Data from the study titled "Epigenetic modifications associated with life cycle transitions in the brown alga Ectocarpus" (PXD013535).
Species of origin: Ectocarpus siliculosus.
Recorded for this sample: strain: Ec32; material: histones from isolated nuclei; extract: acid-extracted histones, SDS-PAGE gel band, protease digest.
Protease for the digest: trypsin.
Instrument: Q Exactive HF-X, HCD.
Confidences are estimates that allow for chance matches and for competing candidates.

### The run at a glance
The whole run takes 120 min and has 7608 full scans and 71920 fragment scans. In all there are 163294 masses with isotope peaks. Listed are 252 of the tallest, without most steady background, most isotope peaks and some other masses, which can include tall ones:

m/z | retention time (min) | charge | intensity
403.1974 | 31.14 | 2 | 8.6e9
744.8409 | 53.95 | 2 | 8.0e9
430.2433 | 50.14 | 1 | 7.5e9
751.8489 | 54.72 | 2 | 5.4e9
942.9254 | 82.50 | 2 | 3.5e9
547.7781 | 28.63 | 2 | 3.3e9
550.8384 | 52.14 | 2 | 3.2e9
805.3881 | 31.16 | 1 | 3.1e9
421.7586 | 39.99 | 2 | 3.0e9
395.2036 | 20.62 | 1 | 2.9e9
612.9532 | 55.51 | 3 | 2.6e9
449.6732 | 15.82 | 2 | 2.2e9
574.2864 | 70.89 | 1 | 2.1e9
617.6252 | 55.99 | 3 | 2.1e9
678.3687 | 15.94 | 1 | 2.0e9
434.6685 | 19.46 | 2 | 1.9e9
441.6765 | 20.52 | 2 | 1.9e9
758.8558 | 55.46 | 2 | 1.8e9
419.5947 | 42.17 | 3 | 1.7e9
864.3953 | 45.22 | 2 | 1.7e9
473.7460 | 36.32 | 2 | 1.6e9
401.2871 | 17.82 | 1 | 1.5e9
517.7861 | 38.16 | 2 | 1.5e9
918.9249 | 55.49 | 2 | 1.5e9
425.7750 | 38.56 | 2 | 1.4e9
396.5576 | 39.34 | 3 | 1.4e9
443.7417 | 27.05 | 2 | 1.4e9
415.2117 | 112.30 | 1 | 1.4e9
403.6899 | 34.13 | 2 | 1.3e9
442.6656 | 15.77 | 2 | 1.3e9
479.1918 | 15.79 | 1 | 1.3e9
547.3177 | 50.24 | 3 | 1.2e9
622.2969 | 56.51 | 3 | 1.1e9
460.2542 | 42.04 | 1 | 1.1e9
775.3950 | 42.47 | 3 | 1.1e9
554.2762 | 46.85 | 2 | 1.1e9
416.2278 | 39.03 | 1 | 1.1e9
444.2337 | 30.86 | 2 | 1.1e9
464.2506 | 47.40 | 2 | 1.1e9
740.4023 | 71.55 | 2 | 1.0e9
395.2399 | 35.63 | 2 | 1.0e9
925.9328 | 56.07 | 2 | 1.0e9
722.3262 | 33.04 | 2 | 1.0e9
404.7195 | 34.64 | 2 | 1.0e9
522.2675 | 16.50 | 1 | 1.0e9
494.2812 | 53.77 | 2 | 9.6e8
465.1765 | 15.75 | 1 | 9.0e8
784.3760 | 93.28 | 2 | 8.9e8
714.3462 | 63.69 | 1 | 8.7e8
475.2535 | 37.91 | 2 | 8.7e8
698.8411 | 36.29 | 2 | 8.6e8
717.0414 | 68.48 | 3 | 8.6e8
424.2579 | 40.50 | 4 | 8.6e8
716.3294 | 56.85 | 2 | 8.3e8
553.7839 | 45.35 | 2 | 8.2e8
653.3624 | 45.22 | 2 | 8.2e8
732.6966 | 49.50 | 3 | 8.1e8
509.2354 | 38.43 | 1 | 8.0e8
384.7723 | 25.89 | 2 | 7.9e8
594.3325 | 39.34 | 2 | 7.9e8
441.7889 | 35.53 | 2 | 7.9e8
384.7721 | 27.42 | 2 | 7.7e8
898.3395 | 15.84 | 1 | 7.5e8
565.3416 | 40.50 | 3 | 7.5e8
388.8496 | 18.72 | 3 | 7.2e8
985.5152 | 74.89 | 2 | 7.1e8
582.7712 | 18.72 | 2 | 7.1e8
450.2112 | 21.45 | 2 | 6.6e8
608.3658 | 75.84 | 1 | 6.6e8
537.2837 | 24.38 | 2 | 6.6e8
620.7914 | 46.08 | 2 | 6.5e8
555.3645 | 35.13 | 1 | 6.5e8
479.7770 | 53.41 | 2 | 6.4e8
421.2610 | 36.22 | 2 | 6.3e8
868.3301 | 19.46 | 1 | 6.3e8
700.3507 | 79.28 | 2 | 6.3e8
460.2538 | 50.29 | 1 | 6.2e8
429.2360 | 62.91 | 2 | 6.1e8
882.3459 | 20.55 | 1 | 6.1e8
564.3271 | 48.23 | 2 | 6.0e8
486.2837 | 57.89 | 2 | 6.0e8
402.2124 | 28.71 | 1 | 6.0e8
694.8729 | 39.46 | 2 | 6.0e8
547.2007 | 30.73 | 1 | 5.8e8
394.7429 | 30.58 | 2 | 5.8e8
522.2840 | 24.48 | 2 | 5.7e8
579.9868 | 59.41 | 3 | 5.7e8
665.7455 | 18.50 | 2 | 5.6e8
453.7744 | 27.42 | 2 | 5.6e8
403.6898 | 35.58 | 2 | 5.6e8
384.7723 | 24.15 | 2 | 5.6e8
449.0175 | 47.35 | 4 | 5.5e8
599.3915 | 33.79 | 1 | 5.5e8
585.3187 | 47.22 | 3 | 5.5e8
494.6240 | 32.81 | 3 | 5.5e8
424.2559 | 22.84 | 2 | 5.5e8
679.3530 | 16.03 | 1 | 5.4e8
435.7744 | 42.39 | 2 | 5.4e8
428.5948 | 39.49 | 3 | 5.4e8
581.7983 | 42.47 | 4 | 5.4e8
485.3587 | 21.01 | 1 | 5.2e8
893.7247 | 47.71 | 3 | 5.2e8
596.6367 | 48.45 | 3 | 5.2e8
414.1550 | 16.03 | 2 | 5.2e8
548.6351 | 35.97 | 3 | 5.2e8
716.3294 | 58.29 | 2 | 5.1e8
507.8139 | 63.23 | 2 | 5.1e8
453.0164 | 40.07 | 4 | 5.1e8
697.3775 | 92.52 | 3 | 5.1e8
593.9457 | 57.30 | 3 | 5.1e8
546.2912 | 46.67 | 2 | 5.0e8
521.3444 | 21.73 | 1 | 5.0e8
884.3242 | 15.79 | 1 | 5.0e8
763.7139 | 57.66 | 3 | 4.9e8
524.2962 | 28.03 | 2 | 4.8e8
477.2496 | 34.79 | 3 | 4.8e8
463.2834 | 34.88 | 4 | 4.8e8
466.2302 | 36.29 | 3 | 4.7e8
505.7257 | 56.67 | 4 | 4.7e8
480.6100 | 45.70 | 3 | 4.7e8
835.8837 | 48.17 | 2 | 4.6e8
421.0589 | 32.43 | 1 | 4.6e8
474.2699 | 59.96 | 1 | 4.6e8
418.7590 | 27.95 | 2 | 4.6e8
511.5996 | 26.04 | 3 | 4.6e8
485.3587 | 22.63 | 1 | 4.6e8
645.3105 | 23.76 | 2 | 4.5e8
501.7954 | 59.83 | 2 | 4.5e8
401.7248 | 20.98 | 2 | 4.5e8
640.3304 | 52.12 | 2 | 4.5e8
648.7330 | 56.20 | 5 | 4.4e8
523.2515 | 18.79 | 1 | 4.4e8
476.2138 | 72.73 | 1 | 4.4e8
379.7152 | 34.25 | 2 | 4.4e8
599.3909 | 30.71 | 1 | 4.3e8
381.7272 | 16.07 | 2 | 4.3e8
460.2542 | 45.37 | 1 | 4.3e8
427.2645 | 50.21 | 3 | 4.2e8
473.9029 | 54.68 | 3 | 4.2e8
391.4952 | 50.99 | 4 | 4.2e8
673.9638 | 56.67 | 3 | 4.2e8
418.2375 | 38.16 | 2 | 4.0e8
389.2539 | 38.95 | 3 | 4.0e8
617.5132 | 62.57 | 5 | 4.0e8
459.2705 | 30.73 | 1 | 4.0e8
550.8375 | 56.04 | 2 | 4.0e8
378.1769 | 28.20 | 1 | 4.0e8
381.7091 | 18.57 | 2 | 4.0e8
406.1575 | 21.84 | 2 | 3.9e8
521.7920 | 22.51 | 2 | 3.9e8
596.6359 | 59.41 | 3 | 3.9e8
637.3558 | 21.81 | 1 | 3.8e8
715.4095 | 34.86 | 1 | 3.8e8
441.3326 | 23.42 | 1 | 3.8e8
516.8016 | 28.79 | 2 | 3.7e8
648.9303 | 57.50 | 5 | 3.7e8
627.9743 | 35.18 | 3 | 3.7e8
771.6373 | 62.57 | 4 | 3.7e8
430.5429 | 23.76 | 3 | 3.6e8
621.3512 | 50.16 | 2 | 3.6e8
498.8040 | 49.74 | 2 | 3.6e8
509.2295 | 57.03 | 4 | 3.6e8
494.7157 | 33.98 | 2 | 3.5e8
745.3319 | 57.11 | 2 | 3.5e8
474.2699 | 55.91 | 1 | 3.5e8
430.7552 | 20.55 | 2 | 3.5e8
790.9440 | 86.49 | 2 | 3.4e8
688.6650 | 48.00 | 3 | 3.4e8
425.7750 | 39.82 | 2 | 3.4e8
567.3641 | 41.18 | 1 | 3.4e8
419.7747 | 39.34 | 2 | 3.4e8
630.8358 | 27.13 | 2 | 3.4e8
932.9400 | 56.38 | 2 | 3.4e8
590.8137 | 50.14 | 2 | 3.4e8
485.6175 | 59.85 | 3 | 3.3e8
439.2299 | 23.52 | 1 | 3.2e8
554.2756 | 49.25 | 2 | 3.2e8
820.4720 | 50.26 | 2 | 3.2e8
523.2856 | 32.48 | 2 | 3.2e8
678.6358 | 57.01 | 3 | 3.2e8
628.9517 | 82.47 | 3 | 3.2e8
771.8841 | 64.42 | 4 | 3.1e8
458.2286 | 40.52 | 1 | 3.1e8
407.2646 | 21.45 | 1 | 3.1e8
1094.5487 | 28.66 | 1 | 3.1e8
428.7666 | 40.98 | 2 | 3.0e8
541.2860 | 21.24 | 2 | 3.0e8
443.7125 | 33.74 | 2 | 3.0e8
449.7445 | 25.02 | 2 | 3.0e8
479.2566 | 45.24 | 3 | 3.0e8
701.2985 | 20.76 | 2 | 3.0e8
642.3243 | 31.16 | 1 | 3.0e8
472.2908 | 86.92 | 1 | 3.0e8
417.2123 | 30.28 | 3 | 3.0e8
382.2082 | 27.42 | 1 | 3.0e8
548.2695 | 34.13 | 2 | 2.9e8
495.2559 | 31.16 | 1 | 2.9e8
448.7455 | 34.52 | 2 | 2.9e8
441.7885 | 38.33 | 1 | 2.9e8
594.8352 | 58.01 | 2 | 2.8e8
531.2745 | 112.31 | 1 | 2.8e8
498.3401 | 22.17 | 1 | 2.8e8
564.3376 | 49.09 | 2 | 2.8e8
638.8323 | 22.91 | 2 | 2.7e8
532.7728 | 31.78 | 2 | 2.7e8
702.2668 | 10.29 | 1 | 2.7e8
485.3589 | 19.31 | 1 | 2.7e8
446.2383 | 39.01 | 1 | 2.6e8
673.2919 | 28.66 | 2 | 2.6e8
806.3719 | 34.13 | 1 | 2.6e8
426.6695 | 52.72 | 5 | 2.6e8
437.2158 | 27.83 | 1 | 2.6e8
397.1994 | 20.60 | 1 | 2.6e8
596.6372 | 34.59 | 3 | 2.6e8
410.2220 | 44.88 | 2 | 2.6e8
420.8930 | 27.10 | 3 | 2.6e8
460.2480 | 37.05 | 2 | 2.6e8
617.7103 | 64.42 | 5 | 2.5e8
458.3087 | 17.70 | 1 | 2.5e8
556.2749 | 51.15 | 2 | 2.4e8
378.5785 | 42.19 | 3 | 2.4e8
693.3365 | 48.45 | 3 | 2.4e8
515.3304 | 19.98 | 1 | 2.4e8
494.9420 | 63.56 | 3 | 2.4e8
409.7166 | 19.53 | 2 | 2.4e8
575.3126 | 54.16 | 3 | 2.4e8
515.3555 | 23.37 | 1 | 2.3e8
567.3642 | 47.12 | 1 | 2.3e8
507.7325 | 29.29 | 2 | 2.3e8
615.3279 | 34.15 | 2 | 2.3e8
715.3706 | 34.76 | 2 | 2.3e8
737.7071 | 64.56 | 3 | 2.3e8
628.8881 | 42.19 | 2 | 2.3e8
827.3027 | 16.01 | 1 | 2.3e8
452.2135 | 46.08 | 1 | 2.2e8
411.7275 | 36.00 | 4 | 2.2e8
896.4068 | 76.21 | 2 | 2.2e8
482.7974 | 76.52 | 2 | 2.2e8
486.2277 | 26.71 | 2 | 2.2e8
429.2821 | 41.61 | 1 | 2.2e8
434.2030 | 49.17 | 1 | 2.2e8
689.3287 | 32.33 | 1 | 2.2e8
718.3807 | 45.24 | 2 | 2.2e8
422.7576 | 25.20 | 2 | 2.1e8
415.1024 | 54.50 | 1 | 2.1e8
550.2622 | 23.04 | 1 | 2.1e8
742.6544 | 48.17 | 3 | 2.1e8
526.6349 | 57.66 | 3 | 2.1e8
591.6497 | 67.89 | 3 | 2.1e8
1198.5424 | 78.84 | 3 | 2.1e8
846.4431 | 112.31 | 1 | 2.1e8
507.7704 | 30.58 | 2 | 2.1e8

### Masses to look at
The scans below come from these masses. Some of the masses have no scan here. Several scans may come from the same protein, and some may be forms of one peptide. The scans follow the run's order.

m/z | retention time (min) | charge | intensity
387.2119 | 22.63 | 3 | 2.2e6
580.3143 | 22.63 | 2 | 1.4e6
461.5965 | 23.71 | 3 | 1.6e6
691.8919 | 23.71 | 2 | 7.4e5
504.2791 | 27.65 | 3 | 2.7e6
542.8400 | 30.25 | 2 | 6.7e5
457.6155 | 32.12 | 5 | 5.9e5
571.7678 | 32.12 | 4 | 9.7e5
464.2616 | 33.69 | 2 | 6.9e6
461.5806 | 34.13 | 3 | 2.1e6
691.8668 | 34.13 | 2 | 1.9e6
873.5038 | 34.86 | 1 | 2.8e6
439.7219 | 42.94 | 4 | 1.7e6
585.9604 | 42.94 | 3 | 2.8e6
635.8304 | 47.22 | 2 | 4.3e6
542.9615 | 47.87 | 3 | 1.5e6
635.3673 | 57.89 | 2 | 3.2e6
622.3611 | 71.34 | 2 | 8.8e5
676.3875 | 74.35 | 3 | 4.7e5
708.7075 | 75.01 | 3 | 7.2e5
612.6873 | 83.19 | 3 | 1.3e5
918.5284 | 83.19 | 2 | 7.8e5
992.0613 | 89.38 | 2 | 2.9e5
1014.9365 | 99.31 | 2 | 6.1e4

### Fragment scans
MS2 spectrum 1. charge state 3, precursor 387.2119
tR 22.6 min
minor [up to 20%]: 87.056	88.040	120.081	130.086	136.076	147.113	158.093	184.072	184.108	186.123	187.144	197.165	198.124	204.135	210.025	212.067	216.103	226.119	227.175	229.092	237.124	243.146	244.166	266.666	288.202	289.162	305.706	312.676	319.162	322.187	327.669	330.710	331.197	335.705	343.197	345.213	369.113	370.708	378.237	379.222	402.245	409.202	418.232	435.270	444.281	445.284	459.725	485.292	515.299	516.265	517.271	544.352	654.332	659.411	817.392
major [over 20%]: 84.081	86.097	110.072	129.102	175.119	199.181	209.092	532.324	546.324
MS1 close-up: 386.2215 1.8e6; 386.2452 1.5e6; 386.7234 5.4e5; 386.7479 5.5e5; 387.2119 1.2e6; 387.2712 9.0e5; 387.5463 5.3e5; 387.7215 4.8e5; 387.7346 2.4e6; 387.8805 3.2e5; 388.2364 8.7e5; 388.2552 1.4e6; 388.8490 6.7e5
Fragment ions:
mz,ion
175.119,y(1) +R
289.162,y(2) +N
402.245,y(3) +I
517.271,y(4) +D
654.332,y(5) +H
327.669,y(5) 2+
817.392,y(6) +Y
409.202,y(6) 2+
459.725,y(7) 2+ +T
516.265,y(8) 2+ +I
158.093,y(1)-NH3
84.081,K-NH3 immonium
86.097,L/I immonium
87.056,N immonium
88.040,D immonium
110.072,H immonium
136.076,Y immonium
Proposed sequence: KITYHDINR
Est. probability: 0.99
Protein: Ubiquinol cytochrome c reductase cytochrome c1 prec (ISS) (QCR, D7FVX8)

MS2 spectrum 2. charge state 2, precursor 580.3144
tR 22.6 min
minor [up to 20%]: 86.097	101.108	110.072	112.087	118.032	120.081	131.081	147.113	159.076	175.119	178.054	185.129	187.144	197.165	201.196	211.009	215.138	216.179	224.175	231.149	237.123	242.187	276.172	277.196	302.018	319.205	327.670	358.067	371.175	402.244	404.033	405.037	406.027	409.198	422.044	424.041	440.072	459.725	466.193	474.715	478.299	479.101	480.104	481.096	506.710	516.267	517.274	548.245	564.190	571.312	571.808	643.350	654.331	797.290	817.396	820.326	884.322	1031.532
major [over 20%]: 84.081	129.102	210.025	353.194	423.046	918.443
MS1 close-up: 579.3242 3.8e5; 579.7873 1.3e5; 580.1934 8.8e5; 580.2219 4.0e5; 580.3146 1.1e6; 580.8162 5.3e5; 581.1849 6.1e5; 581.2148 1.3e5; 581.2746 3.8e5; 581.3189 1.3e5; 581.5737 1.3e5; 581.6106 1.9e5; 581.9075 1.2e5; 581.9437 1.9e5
Same neutral mass as scan 1, in a different charge state and at about the same time. Shared peaks include scan 1's y(3), y(4), y(5), y(5) 2+, y(6), y(6) 2+, y(7) 2+ and y(8) 2+.
Fragment ions:
mz,ion
175.119,y(1) +R
402.244,y(3) +IN
517.274,y(4) +D
654.331,y(5) +H
327.670,y(5) 2+
817.396,y(6) +Y
409.198,y(6) 2+
918.443,y(7) +T
459.725,y(7) 2+
1031.532,y(8) +I
516.267,y(8) 2+
242.187,b(2) +KI
643.350,b(5) +TYH
224.175,b(2)-H2O
101.108,a(1)
571.312,precursor-H2O 2+
571.808,precursor-NH3 2+
84.081,K-NH3 immonium
86.097,L/I immonium
110.072,H immonium
112.087,R-NH3 immonium
Proposed sequence: KITYHDINR
Est. probability: 0.99
Protein: Ubiquinol cytochrome c reductase cytochrome c1 prec (ISS) (QCR, D7FVX8)

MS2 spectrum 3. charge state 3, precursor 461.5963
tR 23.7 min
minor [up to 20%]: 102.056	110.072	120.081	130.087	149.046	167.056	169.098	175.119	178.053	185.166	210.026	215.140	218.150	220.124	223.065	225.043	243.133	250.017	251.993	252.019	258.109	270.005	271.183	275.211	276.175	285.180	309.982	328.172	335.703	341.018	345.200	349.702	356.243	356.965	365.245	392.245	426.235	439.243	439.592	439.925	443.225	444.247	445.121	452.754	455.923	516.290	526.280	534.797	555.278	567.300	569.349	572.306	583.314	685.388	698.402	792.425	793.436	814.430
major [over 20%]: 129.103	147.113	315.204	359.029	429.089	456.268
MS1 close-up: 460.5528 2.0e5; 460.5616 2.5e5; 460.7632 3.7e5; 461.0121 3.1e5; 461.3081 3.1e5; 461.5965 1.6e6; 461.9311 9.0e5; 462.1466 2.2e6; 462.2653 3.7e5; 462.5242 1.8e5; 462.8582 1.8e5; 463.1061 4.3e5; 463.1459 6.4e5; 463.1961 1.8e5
Fragment ions:
mz,ion
147.113,y(1) +K
218.150,y(2) +A
315.204,y(3) +P
444.247,y(4) +E
572.306,y(5) +Q
685.388,y(6) +I
814.430,y(7) +E
328.172,b(3) +RGN
456.268,b(4) +K
569.349,b(5) +I
285.180,b(5) 2+
698.402,b(6) +E
349.702,b(6) 2+
534.797,b(9) 2+ +IQE
583.314,b(10) 2+ +P
129.103,y(1)-H2O
130.087,y(1)-NH3
426.235,y(4)-H2O
555.278,y(5)-NH3
439.243,b(4)-NH3
220.124,b(4)-NH3 2+
276.175,b(5)-H2O 2+
526.280,b(9)-NH3 2+
455.923,precursor-NH3 3+
102.056,E immonium
Proposed sequence: RGNKIEIQEPAK
Est. probability: 0.99
Protein: protein-synthesizing GTPase (EIF2S3, D8LMY1)

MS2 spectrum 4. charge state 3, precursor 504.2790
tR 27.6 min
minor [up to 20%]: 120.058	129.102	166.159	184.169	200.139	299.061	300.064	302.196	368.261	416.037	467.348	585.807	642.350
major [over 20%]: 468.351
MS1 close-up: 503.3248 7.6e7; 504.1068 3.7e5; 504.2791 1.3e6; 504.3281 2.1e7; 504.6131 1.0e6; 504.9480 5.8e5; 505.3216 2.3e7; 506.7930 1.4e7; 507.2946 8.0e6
Fragment ions:
mz,ion
585.807,y(11) 2+
642.350,y(12) 2+ +I
129.102,y(1)-H2O
200.139,a(2)
Proposed sequence: NLIGVSHSEAEVKK
Est. probability: 0.60
Not ruled out: another sequence or form (confidence 0.40)
Protein: Ubiquinol cytochrome c reductase cytochrome c1 prec (ISS) (QCR, D7FVX8), if the peptide is right

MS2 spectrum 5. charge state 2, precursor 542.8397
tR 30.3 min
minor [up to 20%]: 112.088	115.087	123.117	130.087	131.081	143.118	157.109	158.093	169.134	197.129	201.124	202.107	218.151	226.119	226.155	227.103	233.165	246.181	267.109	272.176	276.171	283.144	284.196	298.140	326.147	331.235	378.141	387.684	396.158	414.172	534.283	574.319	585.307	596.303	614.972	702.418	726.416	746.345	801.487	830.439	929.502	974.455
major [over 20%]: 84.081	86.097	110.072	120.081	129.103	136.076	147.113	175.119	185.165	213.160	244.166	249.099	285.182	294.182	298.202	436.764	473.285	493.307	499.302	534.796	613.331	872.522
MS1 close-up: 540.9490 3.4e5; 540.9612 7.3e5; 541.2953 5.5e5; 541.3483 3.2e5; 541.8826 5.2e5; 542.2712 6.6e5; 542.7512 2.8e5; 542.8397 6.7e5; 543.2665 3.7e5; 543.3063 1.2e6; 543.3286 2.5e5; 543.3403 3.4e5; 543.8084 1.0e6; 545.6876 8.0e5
Fragment ions:
mz,ion
147.113,y(1) +K
218.151,y(2) +A
331.235,y(3) +L
574.319,y(5) +QD
702.418,y(6) +K
801.487,y(7) +V
872.522,y(8) +A
436.764,y(8) 2+
493.307,y(9) 2+ +L
213.160,b(2) +VL
284.196,b(3) +A
129.103,y(1)-H2O
130.087,y(1)-NH3
201.124,y(2)-NH3
185.165,a(2)
84.081,K-NH3 immonium
86.097,L/I immonium
Proposed sequence: VLAVKQDLAK
Est. probability: 0.99
Protein: protein-synthesizing GTPase (EIF2S3, D8LMY1)
Probably co-isolated: RVLEDLGQR/2 at m/z 543.31, with y(1) 175.119, y(4) 473.285, b(5) 613.331, b(6) 726.416, y(7) 830.439, y(8) 929.502

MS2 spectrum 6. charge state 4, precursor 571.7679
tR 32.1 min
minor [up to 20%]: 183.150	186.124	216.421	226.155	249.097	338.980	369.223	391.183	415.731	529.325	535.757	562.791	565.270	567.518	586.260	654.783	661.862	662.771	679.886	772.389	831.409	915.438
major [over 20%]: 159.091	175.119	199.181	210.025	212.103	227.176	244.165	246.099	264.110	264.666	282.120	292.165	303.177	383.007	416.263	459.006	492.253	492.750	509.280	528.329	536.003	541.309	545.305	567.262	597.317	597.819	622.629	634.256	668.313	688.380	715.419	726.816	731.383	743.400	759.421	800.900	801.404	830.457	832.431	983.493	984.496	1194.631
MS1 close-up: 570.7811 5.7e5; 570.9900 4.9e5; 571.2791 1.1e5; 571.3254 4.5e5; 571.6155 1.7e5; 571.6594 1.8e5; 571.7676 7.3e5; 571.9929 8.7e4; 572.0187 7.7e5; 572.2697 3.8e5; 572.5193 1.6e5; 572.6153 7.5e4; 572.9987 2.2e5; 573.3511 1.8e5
Fragment ions:
mz,ion
175.119,y(1) +R
303.177,y(2) +Q
416.263,y(3) +L
545.305,y(4) +E
731.383,y(5) +W
832.431,y(6) +T
509.280,y(8) 2+ +GK
622.629,y(15) 3+
668.313,y(16) 3+ +H
535.757,y(17) 4+ +H
282.120,b(3) +GSH
634.256,b(11) 2+
662.771,b(12) 2+ +G
726.816,b(13) 2+ +K
264.110,b(3)-H2O
567.262,precursor-H2O 4+
567.518,precursor-NH3 4+
159.091,W immonium
536.003,y(17) 4+ M+1
Proposed sequence: GSHHGDRFEEDGKTWELQR
Est. probability: 0.99
Protein: protein-synthesizing GTPase (EIF2S3, D8LMY1)

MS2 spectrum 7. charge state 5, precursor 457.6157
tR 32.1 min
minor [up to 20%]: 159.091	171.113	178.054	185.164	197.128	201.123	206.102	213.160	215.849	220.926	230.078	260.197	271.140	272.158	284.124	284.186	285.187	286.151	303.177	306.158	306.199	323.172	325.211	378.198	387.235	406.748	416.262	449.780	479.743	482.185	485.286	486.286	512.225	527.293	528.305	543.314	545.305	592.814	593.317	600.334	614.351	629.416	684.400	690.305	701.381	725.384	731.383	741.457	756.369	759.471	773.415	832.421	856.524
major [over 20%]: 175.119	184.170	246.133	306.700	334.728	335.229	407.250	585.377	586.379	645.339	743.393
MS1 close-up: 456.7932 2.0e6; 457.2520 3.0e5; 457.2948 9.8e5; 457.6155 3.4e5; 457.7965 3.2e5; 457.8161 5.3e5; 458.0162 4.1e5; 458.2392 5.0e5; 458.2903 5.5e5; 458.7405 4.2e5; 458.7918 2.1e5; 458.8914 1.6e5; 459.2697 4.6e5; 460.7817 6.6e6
Same neutral mass as scan 6, in a different charge state and at about the same time. The peaks in common include that scan's y(1), y(2), y(3), y(4), y(5) and y(6).
Fragment ions:
mz,ion
175.119,y(1) +R
303.177,y(2) +Q
416.262,y(3) +L
545.305,y(4) +E
731.383,y(5) +W
832.421,y(6) +T
378.198,y(9) 3+ +DGK
512.225,b(9) 2+
286.151,y(2)-NH3
527.293,y(4)-H2O
159.091,W immonium
Proposed sequence: GSHHGDRFEEDGKTWELQR
Est. probability: 0.90
Protein: protein-synthesizing GTPase (EIF2S3, D8LMY1)

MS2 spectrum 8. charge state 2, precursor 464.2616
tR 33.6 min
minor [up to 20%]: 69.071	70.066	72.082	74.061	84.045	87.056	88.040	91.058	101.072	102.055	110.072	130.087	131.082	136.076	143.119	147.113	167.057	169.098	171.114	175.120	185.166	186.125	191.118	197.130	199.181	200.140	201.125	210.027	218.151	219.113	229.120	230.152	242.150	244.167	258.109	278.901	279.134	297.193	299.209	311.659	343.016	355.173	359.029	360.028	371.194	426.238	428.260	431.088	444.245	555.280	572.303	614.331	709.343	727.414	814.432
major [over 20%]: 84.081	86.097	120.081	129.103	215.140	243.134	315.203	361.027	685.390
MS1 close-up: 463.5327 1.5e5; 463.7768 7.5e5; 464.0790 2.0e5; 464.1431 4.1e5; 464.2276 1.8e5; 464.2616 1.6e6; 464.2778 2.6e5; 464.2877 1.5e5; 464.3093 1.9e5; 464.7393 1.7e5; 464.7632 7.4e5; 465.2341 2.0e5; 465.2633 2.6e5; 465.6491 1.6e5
Against scan 3, this peptide measures about 455.26 Da lighter. The peaks in common include scan 3's y(1), y(2), y(3), y(4), y(5), y(6) and y(7).
Fragment ions:
mz,ion
147.113,y(1) +K
218.151,y(2) +A
315.203,y(3) +P
444.245,y(4) +E
572.303,y(5) +Q
685.390,y(6) +I
814.432,y(7) +E
243.134,b(2) +IE
129.103,y(1)-H2O
130.087,y(1)-NH3
200.140,y(2)-H2O
201.125,y(2)-NH3
297.193,y(3)-H2O
426.238,y(4)-H2O
555.280,y(5)-NH3
215.140,a(2)
169.098,int PA
242.150,int IQ
258.109,int QE
371.194,int EIQ
70.066,P immonium
84.045,E-H2O immonium
84.081,K-NH3 immonium
86.097,L/I immonium
101.072,Q immonium
102.055,E immonium
Proposed sequence: IEIQEPAK
Est. probability: 0.99
Protein: protein-synthesizing GTPase (EIF2S3, D8LMY1)

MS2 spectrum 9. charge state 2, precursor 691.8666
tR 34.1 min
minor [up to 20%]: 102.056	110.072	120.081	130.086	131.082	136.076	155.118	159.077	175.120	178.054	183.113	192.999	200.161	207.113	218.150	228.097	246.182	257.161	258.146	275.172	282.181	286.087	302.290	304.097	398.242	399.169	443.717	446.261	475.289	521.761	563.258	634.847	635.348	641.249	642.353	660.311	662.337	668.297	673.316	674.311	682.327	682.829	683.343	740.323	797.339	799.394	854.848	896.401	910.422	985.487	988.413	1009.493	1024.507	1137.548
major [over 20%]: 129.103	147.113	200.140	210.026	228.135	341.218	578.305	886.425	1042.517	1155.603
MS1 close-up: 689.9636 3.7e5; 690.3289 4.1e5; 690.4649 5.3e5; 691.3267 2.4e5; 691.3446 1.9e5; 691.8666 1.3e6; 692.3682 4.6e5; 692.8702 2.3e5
Fragment ions:
mz,ion
147.113,y(1) +K
246.182,y(2) +V
446.261,y(4) +AE
662.337,y(6) +SE
799.394,y(7) +H
886.425,y(8) +S
443.717,y(8) 2+
985.487,y(9) +V
1042.517,y(10) +G
521.761,y(10) 2+
1155.603,y(11) +I
578.305,y(11) 2+
634.847,y(12) 2+ +L
228.135,b(2) +NL
341.218,b(3) +I
398.242,b(4) +G
1137.548,b(11)
129.103,y(1)-H2O
130.086,y(1)-NH3
1024.507,y(10)-H2O
200.140,a(2)
102.056,E immonium
110.072,H immonium
635.348,y(12) 2+ M+1
Proposed sequence: NLIGVSHSEAEVK
Est. probability: 0.99
Protein: Ubiquinol cytochrome c reductase cytochrome c1 prec (ISS) (QCR, D7FVX8)

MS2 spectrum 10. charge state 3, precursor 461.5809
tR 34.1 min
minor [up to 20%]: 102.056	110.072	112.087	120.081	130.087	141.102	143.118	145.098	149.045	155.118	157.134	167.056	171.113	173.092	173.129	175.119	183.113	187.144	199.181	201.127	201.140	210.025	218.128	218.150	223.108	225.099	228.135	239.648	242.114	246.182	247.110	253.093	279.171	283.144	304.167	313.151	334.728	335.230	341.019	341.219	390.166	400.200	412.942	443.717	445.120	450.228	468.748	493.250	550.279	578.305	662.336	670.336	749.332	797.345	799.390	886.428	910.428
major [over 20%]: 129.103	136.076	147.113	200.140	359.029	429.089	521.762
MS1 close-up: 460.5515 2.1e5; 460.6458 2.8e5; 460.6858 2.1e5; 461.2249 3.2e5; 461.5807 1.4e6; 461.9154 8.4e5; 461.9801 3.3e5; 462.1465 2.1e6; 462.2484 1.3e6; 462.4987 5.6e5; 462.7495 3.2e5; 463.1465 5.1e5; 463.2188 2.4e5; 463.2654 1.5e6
Same neutral mass as scan 9, at another charge and at about the same time. Recurring here: scan 9's y(1), y(2), y(6), y(7), y(8), y(8) 2+, y(10) 2+ and y(11) 2+.
Fragment ions:
mz,ion
147.113,y(1) +K
246.182,y(2) +V
662.336,y(6)
799.390,y(7) +H
400.200,y(7) 2+
886.428,y(8) +S
443.717,y(8) 2+
493.250,y(9) 2+ +V
521.762,y(10) 2+ +G
578.305,y(11) 2+ +I
228.135,b(2) +NL
341.219,b(3) +I
129.103,y(1)-H2O
130.087,y(1)-NH3
200.140,a(2)
102.056,E immonium
110.072,H immonium
201.140,a(2) M+1
Proposed sequence: NLIGVSHSEAEVK
Est. probability: 0.99
Protein: Ubiquinol cytochrome c reductase cytochrome c1 prec (ISS) (QCR, D7FVX8)

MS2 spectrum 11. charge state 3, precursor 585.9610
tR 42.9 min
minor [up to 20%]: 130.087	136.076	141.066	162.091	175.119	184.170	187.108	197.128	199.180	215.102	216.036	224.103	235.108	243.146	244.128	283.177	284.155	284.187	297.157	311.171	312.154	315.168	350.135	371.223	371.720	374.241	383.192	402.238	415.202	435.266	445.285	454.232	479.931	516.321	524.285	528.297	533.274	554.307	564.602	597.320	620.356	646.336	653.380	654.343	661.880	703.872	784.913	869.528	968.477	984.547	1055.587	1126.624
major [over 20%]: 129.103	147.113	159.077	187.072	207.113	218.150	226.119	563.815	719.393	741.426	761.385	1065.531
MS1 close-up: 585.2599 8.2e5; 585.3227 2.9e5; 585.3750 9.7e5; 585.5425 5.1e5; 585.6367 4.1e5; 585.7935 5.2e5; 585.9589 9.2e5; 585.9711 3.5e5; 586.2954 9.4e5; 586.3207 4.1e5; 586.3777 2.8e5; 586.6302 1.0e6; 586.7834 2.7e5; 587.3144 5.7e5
Fragment ions:
mz,ion
175.119,y(1) +R
554.307,y(4) +EHL
653.380,y(5) +V
968.477,y(8) +GEE
1065.531,y(9) +P
533.274,y(9) 2+
597.320,y(10) 2+ +K
654.343,y(11) 2+ +N
703.872,y(12) 2+ +V
761.385,y(13) 2+ +D
235.108,b(2) +SF
350.135,b(3) +D
383.192,y(6)-NH3 2+
207.113,a(2)
283.177,int KPG
Proposed sequence: SFDVNKPGEEVEHLR
Est. probability: 0.99
Protein: protein-synthesizing GTPase (EIF2S3, D8LMY1)

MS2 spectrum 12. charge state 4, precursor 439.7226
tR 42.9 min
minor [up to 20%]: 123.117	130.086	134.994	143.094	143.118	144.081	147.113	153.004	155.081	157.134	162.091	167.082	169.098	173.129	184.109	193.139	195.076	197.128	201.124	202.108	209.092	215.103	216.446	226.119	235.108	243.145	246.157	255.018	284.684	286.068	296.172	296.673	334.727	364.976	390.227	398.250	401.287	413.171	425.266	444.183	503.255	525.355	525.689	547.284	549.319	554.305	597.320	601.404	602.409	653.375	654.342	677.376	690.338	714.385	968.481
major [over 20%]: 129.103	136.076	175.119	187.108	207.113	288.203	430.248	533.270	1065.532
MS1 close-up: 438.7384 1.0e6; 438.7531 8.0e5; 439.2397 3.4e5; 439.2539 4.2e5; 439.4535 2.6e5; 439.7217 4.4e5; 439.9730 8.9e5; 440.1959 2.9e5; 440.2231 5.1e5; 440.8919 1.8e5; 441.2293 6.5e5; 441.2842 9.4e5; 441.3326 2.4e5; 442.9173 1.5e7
Same neutral mass as scan 11, in a different charge state and at about the same time. Recurring here: that scan's y(1), y(4), y(5), y(8), y(9), y(9) 2+, y(10) 2+ and y(11) 2+.
Fragment ions:
mz,ion
175.119,y(1) +R
288.203,y(2) +L
425.266,y(3) +H
554.305,y(4) +E
653.375,y(5) +V
968.481,y(8) +GEE
1065.532,y(9) +P
533.270,y(9) 2+
597.320,y(10) 2+ +K
654.342,y(11) 2+ +N
235.108,b(2) +SF
207.113,a(2)
Proposed sequence: SFDVNKPGEEVEHLR
Est. probability: 0.99
Protein: protein-synthesizing GTPase (EIF2S3, D8LMY1)

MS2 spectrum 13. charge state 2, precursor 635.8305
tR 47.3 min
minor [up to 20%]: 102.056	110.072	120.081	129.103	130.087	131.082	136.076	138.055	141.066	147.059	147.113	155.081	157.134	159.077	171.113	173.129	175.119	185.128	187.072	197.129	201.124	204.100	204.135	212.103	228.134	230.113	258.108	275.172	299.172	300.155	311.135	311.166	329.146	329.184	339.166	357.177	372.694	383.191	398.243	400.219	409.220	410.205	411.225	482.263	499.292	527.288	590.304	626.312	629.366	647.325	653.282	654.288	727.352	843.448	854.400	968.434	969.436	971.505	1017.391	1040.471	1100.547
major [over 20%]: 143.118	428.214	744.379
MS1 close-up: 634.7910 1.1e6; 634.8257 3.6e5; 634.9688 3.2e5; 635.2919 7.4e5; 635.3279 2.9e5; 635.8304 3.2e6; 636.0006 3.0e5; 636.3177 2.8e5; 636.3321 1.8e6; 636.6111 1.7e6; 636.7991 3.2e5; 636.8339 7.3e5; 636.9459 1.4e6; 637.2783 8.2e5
Fragment ions:
mz,ion
175.119,y(1) +R
590.304,y(5)
647.325,y(6) +G
744.379,y(7) +P
372.694,y(7) 2+
843.448,y(8) +V
971.505,y(10) +GA
1100.547,y(11) +E
171.113,b(2) +AV
300.155,b(3) +E
357.177,b(4) +G
428.214,b(5) +A
527.288,b(6) +V
727.352,y(7)-NH3
339.166,b(4)-H2O
410.205,b(5)-H2O
143.118,a(2)
329.184,a(4)
400.219,a(5)
155.081,int PG
159.077,int EG-CO
187.072,int EG
197.129,int VP
212.103,int GPG
228.134,int GAV
258.108,int EGA
102.056,E immonium
120.081,F immonium
Proposed sequence: AVEGAVPGPGNFR
Est. probability: 0.99
Protein: protein-synthesizing GTPase (EIF2S3, D8LMY1)

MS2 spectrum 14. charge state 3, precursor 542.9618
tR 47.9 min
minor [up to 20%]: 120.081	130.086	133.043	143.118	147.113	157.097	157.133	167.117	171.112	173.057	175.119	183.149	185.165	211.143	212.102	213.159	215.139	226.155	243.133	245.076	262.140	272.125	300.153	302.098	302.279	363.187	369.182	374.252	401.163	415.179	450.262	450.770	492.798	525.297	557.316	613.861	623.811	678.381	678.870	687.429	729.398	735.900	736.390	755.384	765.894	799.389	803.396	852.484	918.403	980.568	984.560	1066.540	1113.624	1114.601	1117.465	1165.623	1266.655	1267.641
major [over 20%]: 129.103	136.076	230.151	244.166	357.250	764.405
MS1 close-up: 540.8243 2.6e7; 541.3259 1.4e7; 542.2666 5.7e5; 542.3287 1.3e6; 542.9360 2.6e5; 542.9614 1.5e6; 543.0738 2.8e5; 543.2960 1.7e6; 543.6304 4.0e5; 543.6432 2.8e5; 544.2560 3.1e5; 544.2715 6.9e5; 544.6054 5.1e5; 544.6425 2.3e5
Fragment ions:
mz,ion
262.140,y(2) +KD
363.187,y(3) +T
492.798,y(9) 2+
1113.624,y(10) +E
557.316,y(10) 2+
613.861,y(11) 2+ +I
678.381,y(12) 2+ +E
735.900,y(13) 2+ +D
764.405,y(14) 2+ +G
157.097,b(2) +VG
272.125,b(3) +D
401.163,b(4) +E
1165.623,b(11)
129.103,a(2)
302.098,int GDE
415.179,int GDEI
Proposed sequence: VGDEIEVRPGIVTKD
Est. probability: 0.99
Protein: protein-synthesizing GTPase (EIF2S3, D8LMY1)

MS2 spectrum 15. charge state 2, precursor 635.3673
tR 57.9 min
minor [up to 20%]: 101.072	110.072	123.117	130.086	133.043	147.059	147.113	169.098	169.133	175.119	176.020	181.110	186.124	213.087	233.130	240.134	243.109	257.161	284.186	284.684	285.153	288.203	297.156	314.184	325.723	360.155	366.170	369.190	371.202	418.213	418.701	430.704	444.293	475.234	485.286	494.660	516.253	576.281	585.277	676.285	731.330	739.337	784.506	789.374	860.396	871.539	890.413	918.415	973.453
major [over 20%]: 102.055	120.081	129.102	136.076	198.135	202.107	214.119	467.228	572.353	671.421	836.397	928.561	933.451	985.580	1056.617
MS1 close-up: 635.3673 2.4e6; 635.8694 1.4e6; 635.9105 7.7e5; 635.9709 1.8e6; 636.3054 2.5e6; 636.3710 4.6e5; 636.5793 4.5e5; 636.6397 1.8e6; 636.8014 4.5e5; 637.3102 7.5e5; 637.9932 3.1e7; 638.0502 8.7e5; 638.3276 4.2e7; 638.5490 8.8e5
Fragment ions:
mz,ion
175.119,y(1) +R
288.203,y(2) +L
444.293,y(4) +GV
572.353,y(5) +Q
671.421,y(6) +V
784.506,y(7) +I
871.539,y(8) +S
928.561,y(9) +G
985.580,y(10) +G
1056.617,y(11) +A
214.119,b(3) +GGV
285.153,b(4) +A
186.124,a(3)
257.161,a(4)
101.072,Q immonium
Proposed sequence: GGVAGGSIVQGVLR
Est. probability: 0.99
Protein: protein-synthesizing GTPase (EIF2S3, D8LMY1)

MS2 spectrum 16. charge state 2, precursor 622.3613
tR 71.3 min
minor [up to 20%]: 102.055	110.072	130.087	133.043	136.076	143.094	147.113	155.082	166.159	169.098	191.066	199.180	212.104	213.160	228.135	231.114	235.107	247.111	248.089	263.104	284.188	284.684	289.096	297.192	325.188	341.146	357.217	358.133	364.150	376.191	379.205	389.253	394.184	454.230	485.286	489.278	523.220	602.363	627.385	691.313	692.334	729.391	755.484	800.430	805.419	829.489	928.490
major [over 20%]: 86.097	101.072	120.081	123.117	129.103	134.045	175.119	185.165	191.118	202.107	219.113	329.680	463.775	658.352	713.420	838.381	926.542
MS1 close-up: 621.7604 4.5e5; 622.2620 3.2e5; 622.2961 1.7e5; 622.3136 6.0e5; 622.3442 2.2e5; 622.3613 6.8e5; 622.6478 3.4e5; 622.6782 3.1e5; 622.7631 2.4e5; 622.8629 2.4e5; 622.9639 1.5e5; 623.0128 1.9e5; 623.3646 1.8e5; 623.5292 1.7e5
Fragment ions:
mz,ion
175.119,y(1) +R
489.278,y(5)
602.363,y(6) +I
829.489,y(9) +GGL
926.542,y(10) +P
463.775,y(10) 2+
219.113,b(2) +FA
191.118,a(2)
212.104,int PGG
228.135,int GGL
325.188,int AVPG
86.097,L/I immonium
120.081,F immonium
Proposed sequence: FAVPGGLIGVGTR
Est. probability: 0.99
Protein: protein-synthesizing GTPase (EIF2S3, D8LMY1)

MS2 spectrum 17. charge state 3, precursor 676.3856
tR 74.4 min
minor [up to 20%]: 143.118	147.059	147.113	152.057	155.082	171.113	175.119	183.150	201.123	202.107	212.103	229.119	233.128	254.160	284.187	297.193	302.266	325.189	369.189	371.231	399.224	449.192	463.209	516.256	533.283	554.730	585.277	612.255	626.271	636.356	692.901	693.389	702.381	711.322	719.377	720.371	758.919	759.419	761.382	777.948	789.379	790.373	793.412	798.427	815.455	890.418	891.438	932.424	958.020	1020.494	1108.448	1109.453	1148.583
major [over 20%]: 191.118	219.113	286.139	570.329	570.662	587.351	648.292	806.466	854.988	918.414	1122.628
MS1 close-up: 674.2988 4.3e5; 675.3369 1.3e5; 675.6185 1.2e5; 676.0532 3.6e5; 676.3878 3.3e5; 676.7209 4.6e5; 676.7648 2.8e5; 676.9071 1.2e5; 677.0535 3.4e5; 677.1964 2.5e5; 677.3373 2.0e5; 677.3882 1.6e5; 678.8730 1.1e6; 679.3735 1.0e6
Fragment ions:
mz,ion
175.119,y(1) +R
587.351,y(5)
702.381,y(6) +D
636.356,y(12) 2+
692.901,y(13) 2+ +I
777.948,y(15) 2+ +GL
806.466,y(16) 2+ +G
854.988,y(17) 2+ +P
219.113,b(2) +FA
570.329,y(5)-NH3
191.118,a(2)
212.103,int PGG
325.189,int AVPG
Proposed sequence: FAVPGGLIGVGTRVDPTLTR isolated at M+1
Est. probability: 0.90
Protein: protein-synthesizing GTPase (EIF2S3, D8LMY1)

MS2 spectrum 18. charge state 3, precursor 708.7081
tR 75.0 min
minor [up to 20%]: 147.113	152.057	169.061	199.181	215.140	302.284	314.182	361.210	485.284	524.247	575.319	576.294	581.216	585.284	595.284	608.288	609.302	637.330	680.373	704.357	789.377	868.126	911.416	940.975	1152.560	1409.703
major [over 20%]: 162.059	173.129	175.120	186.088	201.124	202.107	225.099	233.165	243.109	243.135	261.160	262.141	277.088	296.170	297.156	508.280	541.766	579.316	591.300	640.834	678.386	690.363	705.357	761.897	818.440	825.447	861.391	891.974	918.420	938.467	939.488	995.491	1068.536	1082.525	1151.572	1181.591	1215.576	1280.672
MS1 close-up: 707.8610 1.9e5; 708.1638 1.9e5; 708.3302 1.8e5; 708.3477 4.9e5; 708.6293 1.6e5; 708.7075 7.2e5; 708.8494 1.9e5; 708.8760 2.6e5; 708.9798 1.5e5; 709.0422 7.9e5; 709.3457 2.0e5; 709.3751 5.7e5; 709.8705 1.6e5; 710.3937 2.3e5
Fragment ions:
mz,ion
175.120,y(1) +R
575.319,y(5)
704.357,y(6) +E
938.467,y(8) +PH
995.491,y(9) +G
1082.525,y(10) +S
541.766,y(10) 2+
1181.591,y(11) +V
591.300,y(11) 2+
1280.672,y(12) +V
640.834,y(12) 2+
1409.703,y(13) +E
705.357,y(13) 2+
761.897,y(14) 2+ +L
818.440,y(15) 2+ +L
891.974,y(16) 2+ +F
186.088,b(2) +AN
243.109,b(3) +G
169.061,b(2)-NH3
225.099,b(3)-H2O
Proposed sequence: ANGVFLLEVVSGPHEGETLR
Est. probability: 0.99
Protein: Casein kinase I (CK1, D7G754)

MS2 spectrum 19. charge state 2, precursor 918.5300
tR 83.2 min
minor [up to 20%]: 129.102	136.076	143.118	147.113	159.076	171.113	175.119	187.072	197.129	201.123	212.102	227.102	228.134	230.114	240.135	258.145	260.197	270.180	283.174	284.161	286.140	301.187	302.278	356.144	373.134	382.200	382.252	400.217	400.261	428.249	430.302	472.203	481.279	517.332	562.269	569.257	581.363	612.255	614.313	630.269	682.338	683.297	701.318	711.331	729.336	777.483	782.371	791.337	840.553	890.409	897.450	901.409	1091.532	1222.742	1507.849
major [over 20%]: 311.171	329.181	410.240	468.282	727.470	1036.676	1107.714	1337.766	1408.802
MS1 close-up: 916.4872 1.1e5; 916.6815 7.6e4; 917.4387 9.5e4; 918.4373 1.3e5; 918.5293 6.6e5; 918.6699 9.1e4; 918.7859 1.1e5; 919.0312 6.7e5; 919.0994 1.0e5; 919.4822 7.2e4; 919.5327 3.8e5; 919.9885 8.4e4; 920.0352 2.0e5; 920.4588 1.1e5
Fragment ions:
mz,ion
147.113,y(1) +K
260.197,y(2) +L
430.302,y(4) +AV
517.332,y(5) +S
727.470,y(7) +PI
840.553,y(8) +I
1036.676,y(10) +PV
1107.714,y(11) +A
1222.742,y(12) +D
1337.766,y(13) +D
1408.802,y(14) +A
171.113,b(2) +VA
228.134,b(3) +G
329.181,b(4) +T
428.249,b(5) +V
614.313,b(7) +AD
729.336,b(8) +D
129.102,y(1)-H2O
311.171,b(4)-H2O
410.240,b(5)-H2O
481.279,b(6)-H2O
711.331,b(8)-H2O
782.371,b(9)-H2O
143.118,a(2)
301.187,a(4)
159.076,int GT
187.072,int AD
197.129,int PV
201.123,int TV
212.102,int AGT-H2O
230.114,int AGT
240.135,int GTV-H2O
258.145,int GTV
286.140,int VAD
373.134,int ADDA
468.282,int PISAV
581.363,int PISAVL
Proposed sequence: VAGTVADDAPVIPISAVLK
Est. probability: 0.99
Protein: protein-synthesizing GTPase (EIF2S3, D8LMY1)

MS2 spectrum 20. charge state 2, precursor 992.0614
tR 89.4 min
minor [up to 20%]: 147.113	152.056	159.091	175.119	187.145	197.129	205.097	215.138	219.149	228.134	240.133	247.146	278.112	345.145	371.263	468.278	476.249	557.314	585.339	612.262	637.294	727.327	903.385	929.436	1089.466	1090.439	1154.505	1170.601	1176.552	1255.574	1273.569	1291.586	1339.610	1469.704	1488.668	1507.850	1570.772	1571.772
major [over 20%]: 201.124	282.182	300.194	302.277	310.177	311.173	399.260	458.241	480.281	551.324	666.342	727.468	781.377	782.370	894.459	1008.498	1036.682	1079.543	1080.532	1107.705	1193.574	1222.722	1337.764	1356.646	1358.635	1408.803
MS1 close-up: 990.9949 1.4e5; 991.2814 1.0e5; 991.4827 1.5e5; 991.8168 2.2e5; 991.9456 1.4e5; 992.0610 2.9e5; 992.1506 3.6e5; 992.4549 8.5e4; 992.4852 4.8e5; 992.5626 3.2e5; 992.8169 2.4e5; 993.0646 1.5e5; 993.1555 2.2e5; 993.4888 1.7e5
Against scan 19, this peptide measures about 147.06 Da heavier. Shared peaks include that scan's y(1), y(7), y(10), y(11), y(12), y(13) and y(14). Shifted by that mass: that scan's b(4) to 476.249 (b(5) here).
Fragment ions:
mz,ion
147.113,y(1) +K
727.468,y(7)
1036.682,y(10) +PVI
1107.705,y(11) +A
1222.722,y(12) +D
1337.764,y(13) +D
1408.803,y(14) +A
1507.850,y(15) +V
247.146,b(2) +FV
476.249,b(5) +AGT
458.241,b(5)-H2O
557.314,b(6)-H2O
929.436,b(10)-H2O
219.149,a(2)
228.134,int VAG
468.278,int PISAV
Proposed sequence: FVAGTVADDAPVIPISAVLK
Est. probability: 0.90
Protein: protein-synthesizing GTPase (EIF2S3, D8LMY1)

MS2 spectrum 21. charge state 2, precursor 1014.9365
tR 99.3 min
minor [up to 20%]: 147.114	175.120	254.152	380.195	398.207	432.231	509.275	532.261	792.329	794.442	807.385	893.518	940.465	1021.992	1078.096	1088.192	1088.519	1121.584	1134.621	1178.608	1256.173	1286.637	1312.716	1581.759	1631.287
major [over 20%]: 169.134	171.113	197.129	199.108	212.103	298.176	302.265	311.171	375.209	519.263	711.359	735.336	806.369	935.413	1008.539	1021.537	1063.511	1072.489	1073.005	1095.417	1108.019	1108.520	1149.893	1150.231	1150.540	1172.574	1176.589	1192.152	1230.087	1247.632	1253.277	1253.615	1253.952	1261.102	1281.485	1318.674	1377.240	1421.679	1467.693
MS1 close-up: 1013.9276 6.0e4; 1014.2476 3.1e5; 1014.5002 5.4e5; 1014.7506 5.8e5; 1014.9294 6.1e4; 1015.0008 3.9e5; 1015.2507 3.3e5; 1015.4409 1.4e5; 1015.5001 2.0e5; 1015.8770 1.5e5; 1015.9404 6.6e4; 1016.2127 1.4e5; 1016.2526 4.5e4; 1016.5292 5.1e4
Fragment ions:
mz,ion
175.120,y(1) +R
792.329,y(6)
1095.417,y(9) +CAE
1281.485,y(10) +W
1108.520,b(10)
Proposed sequence: DVTTFLAWCAEPEM(ox)DER
Est. probability: 0.40
Not ruled out: another sequence or form (confidence 0.60)
Protein: Ubiquinol cytochrome c reductase cytochrome c1 prec (ISS) (QCR, D7FVX8), if the peptide is right

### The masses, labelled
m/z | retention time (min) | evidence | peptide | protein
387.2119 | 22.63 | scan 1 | KITYHDINR | QCR
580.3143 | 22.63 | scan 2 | KITYHDINR | QCR
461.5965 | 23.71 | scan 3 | RGNKIEIQEPAK | EIF2S3
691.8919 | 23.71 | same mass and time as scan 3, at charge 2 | RGNKIEIQEPAK | EIF2S3
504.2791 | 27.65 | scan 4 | NLIGVSHSEAEVKK (uncertain) | QCR, if the peptide is right
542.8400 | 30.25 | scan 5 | VLAVKQDLAK | EIF2S3
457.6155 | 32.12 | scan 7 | GSHHGDRFEEDGKTWELQR | EIF2S3
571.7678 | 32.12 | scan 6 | GSHHGDRFEEDGKTWELQR | EIF2S3
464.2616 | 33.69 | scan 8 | IEIQEPAK | EIF2S3
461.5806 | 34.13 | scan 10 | NLIGVSHSEAEVK | QCR
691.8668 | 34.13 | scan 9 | NLIGVSHSEAEVK | QCR
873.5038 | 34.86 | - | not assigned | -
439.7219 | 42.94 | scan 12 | SFDVNKPGEEVEHLR | EIF2S3
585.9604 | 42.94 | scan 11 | SFDVNKPGEEVEHLR | EIF2S3
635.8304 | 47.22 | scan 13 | AVEGAVPGPGNFR | EIF2S3
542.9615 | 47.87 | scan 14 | VGDEIEVRPGIVTKD | EIF2S3
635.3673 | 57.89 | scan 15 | GGVAGGSIVQGVLR | EIF2S3
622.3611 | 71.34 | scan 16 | FAVPGGLIGVGTR | EIF2S3
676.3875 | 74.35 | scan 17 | FAVPGGLIGVGTRVDPTLTR isolated at M+1 | EIF2S3
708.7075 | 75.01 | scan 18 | ANGVFLLEVVSGPHEGETLR | CK1
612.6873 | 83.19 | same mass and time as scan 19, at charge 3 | VAGTVADDAPVIPISAVLK | EIF2S3
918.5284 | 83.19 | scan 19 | VAGTVADDAPVIPISAVLK | EIF2S3
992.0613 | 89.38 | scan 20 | FVAGTVADDAPVIPISAVLK | EIF2S3
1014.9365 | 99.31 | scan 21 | DVTTFLAWCAEPEM(ox)DER (only a guess) | QCR, if the peptide is right

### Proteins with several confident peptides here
- Scans 1, 2, 9 and 10: 2 peptides of Ubiquinol cytochrome c reductase cytochrome c1 prec (ISS) (QCR, D7FVX8). These scans cover residues 91-103 and 275-283 of its 283 residues. Scans 4 and 21 may belong here too.
- Scans 3, 5, 6, 7, 8, 11, 12, 13, 14, 15, 16, 17, 19 and 20: 12 peptides of protein-synthesizing GTPase (EIF2S3, D8LMY1). These scans cover residues 71-83, 86-104, 186-205, 237-280, 306-325, 393-402 and 437-448 of its 448 residues.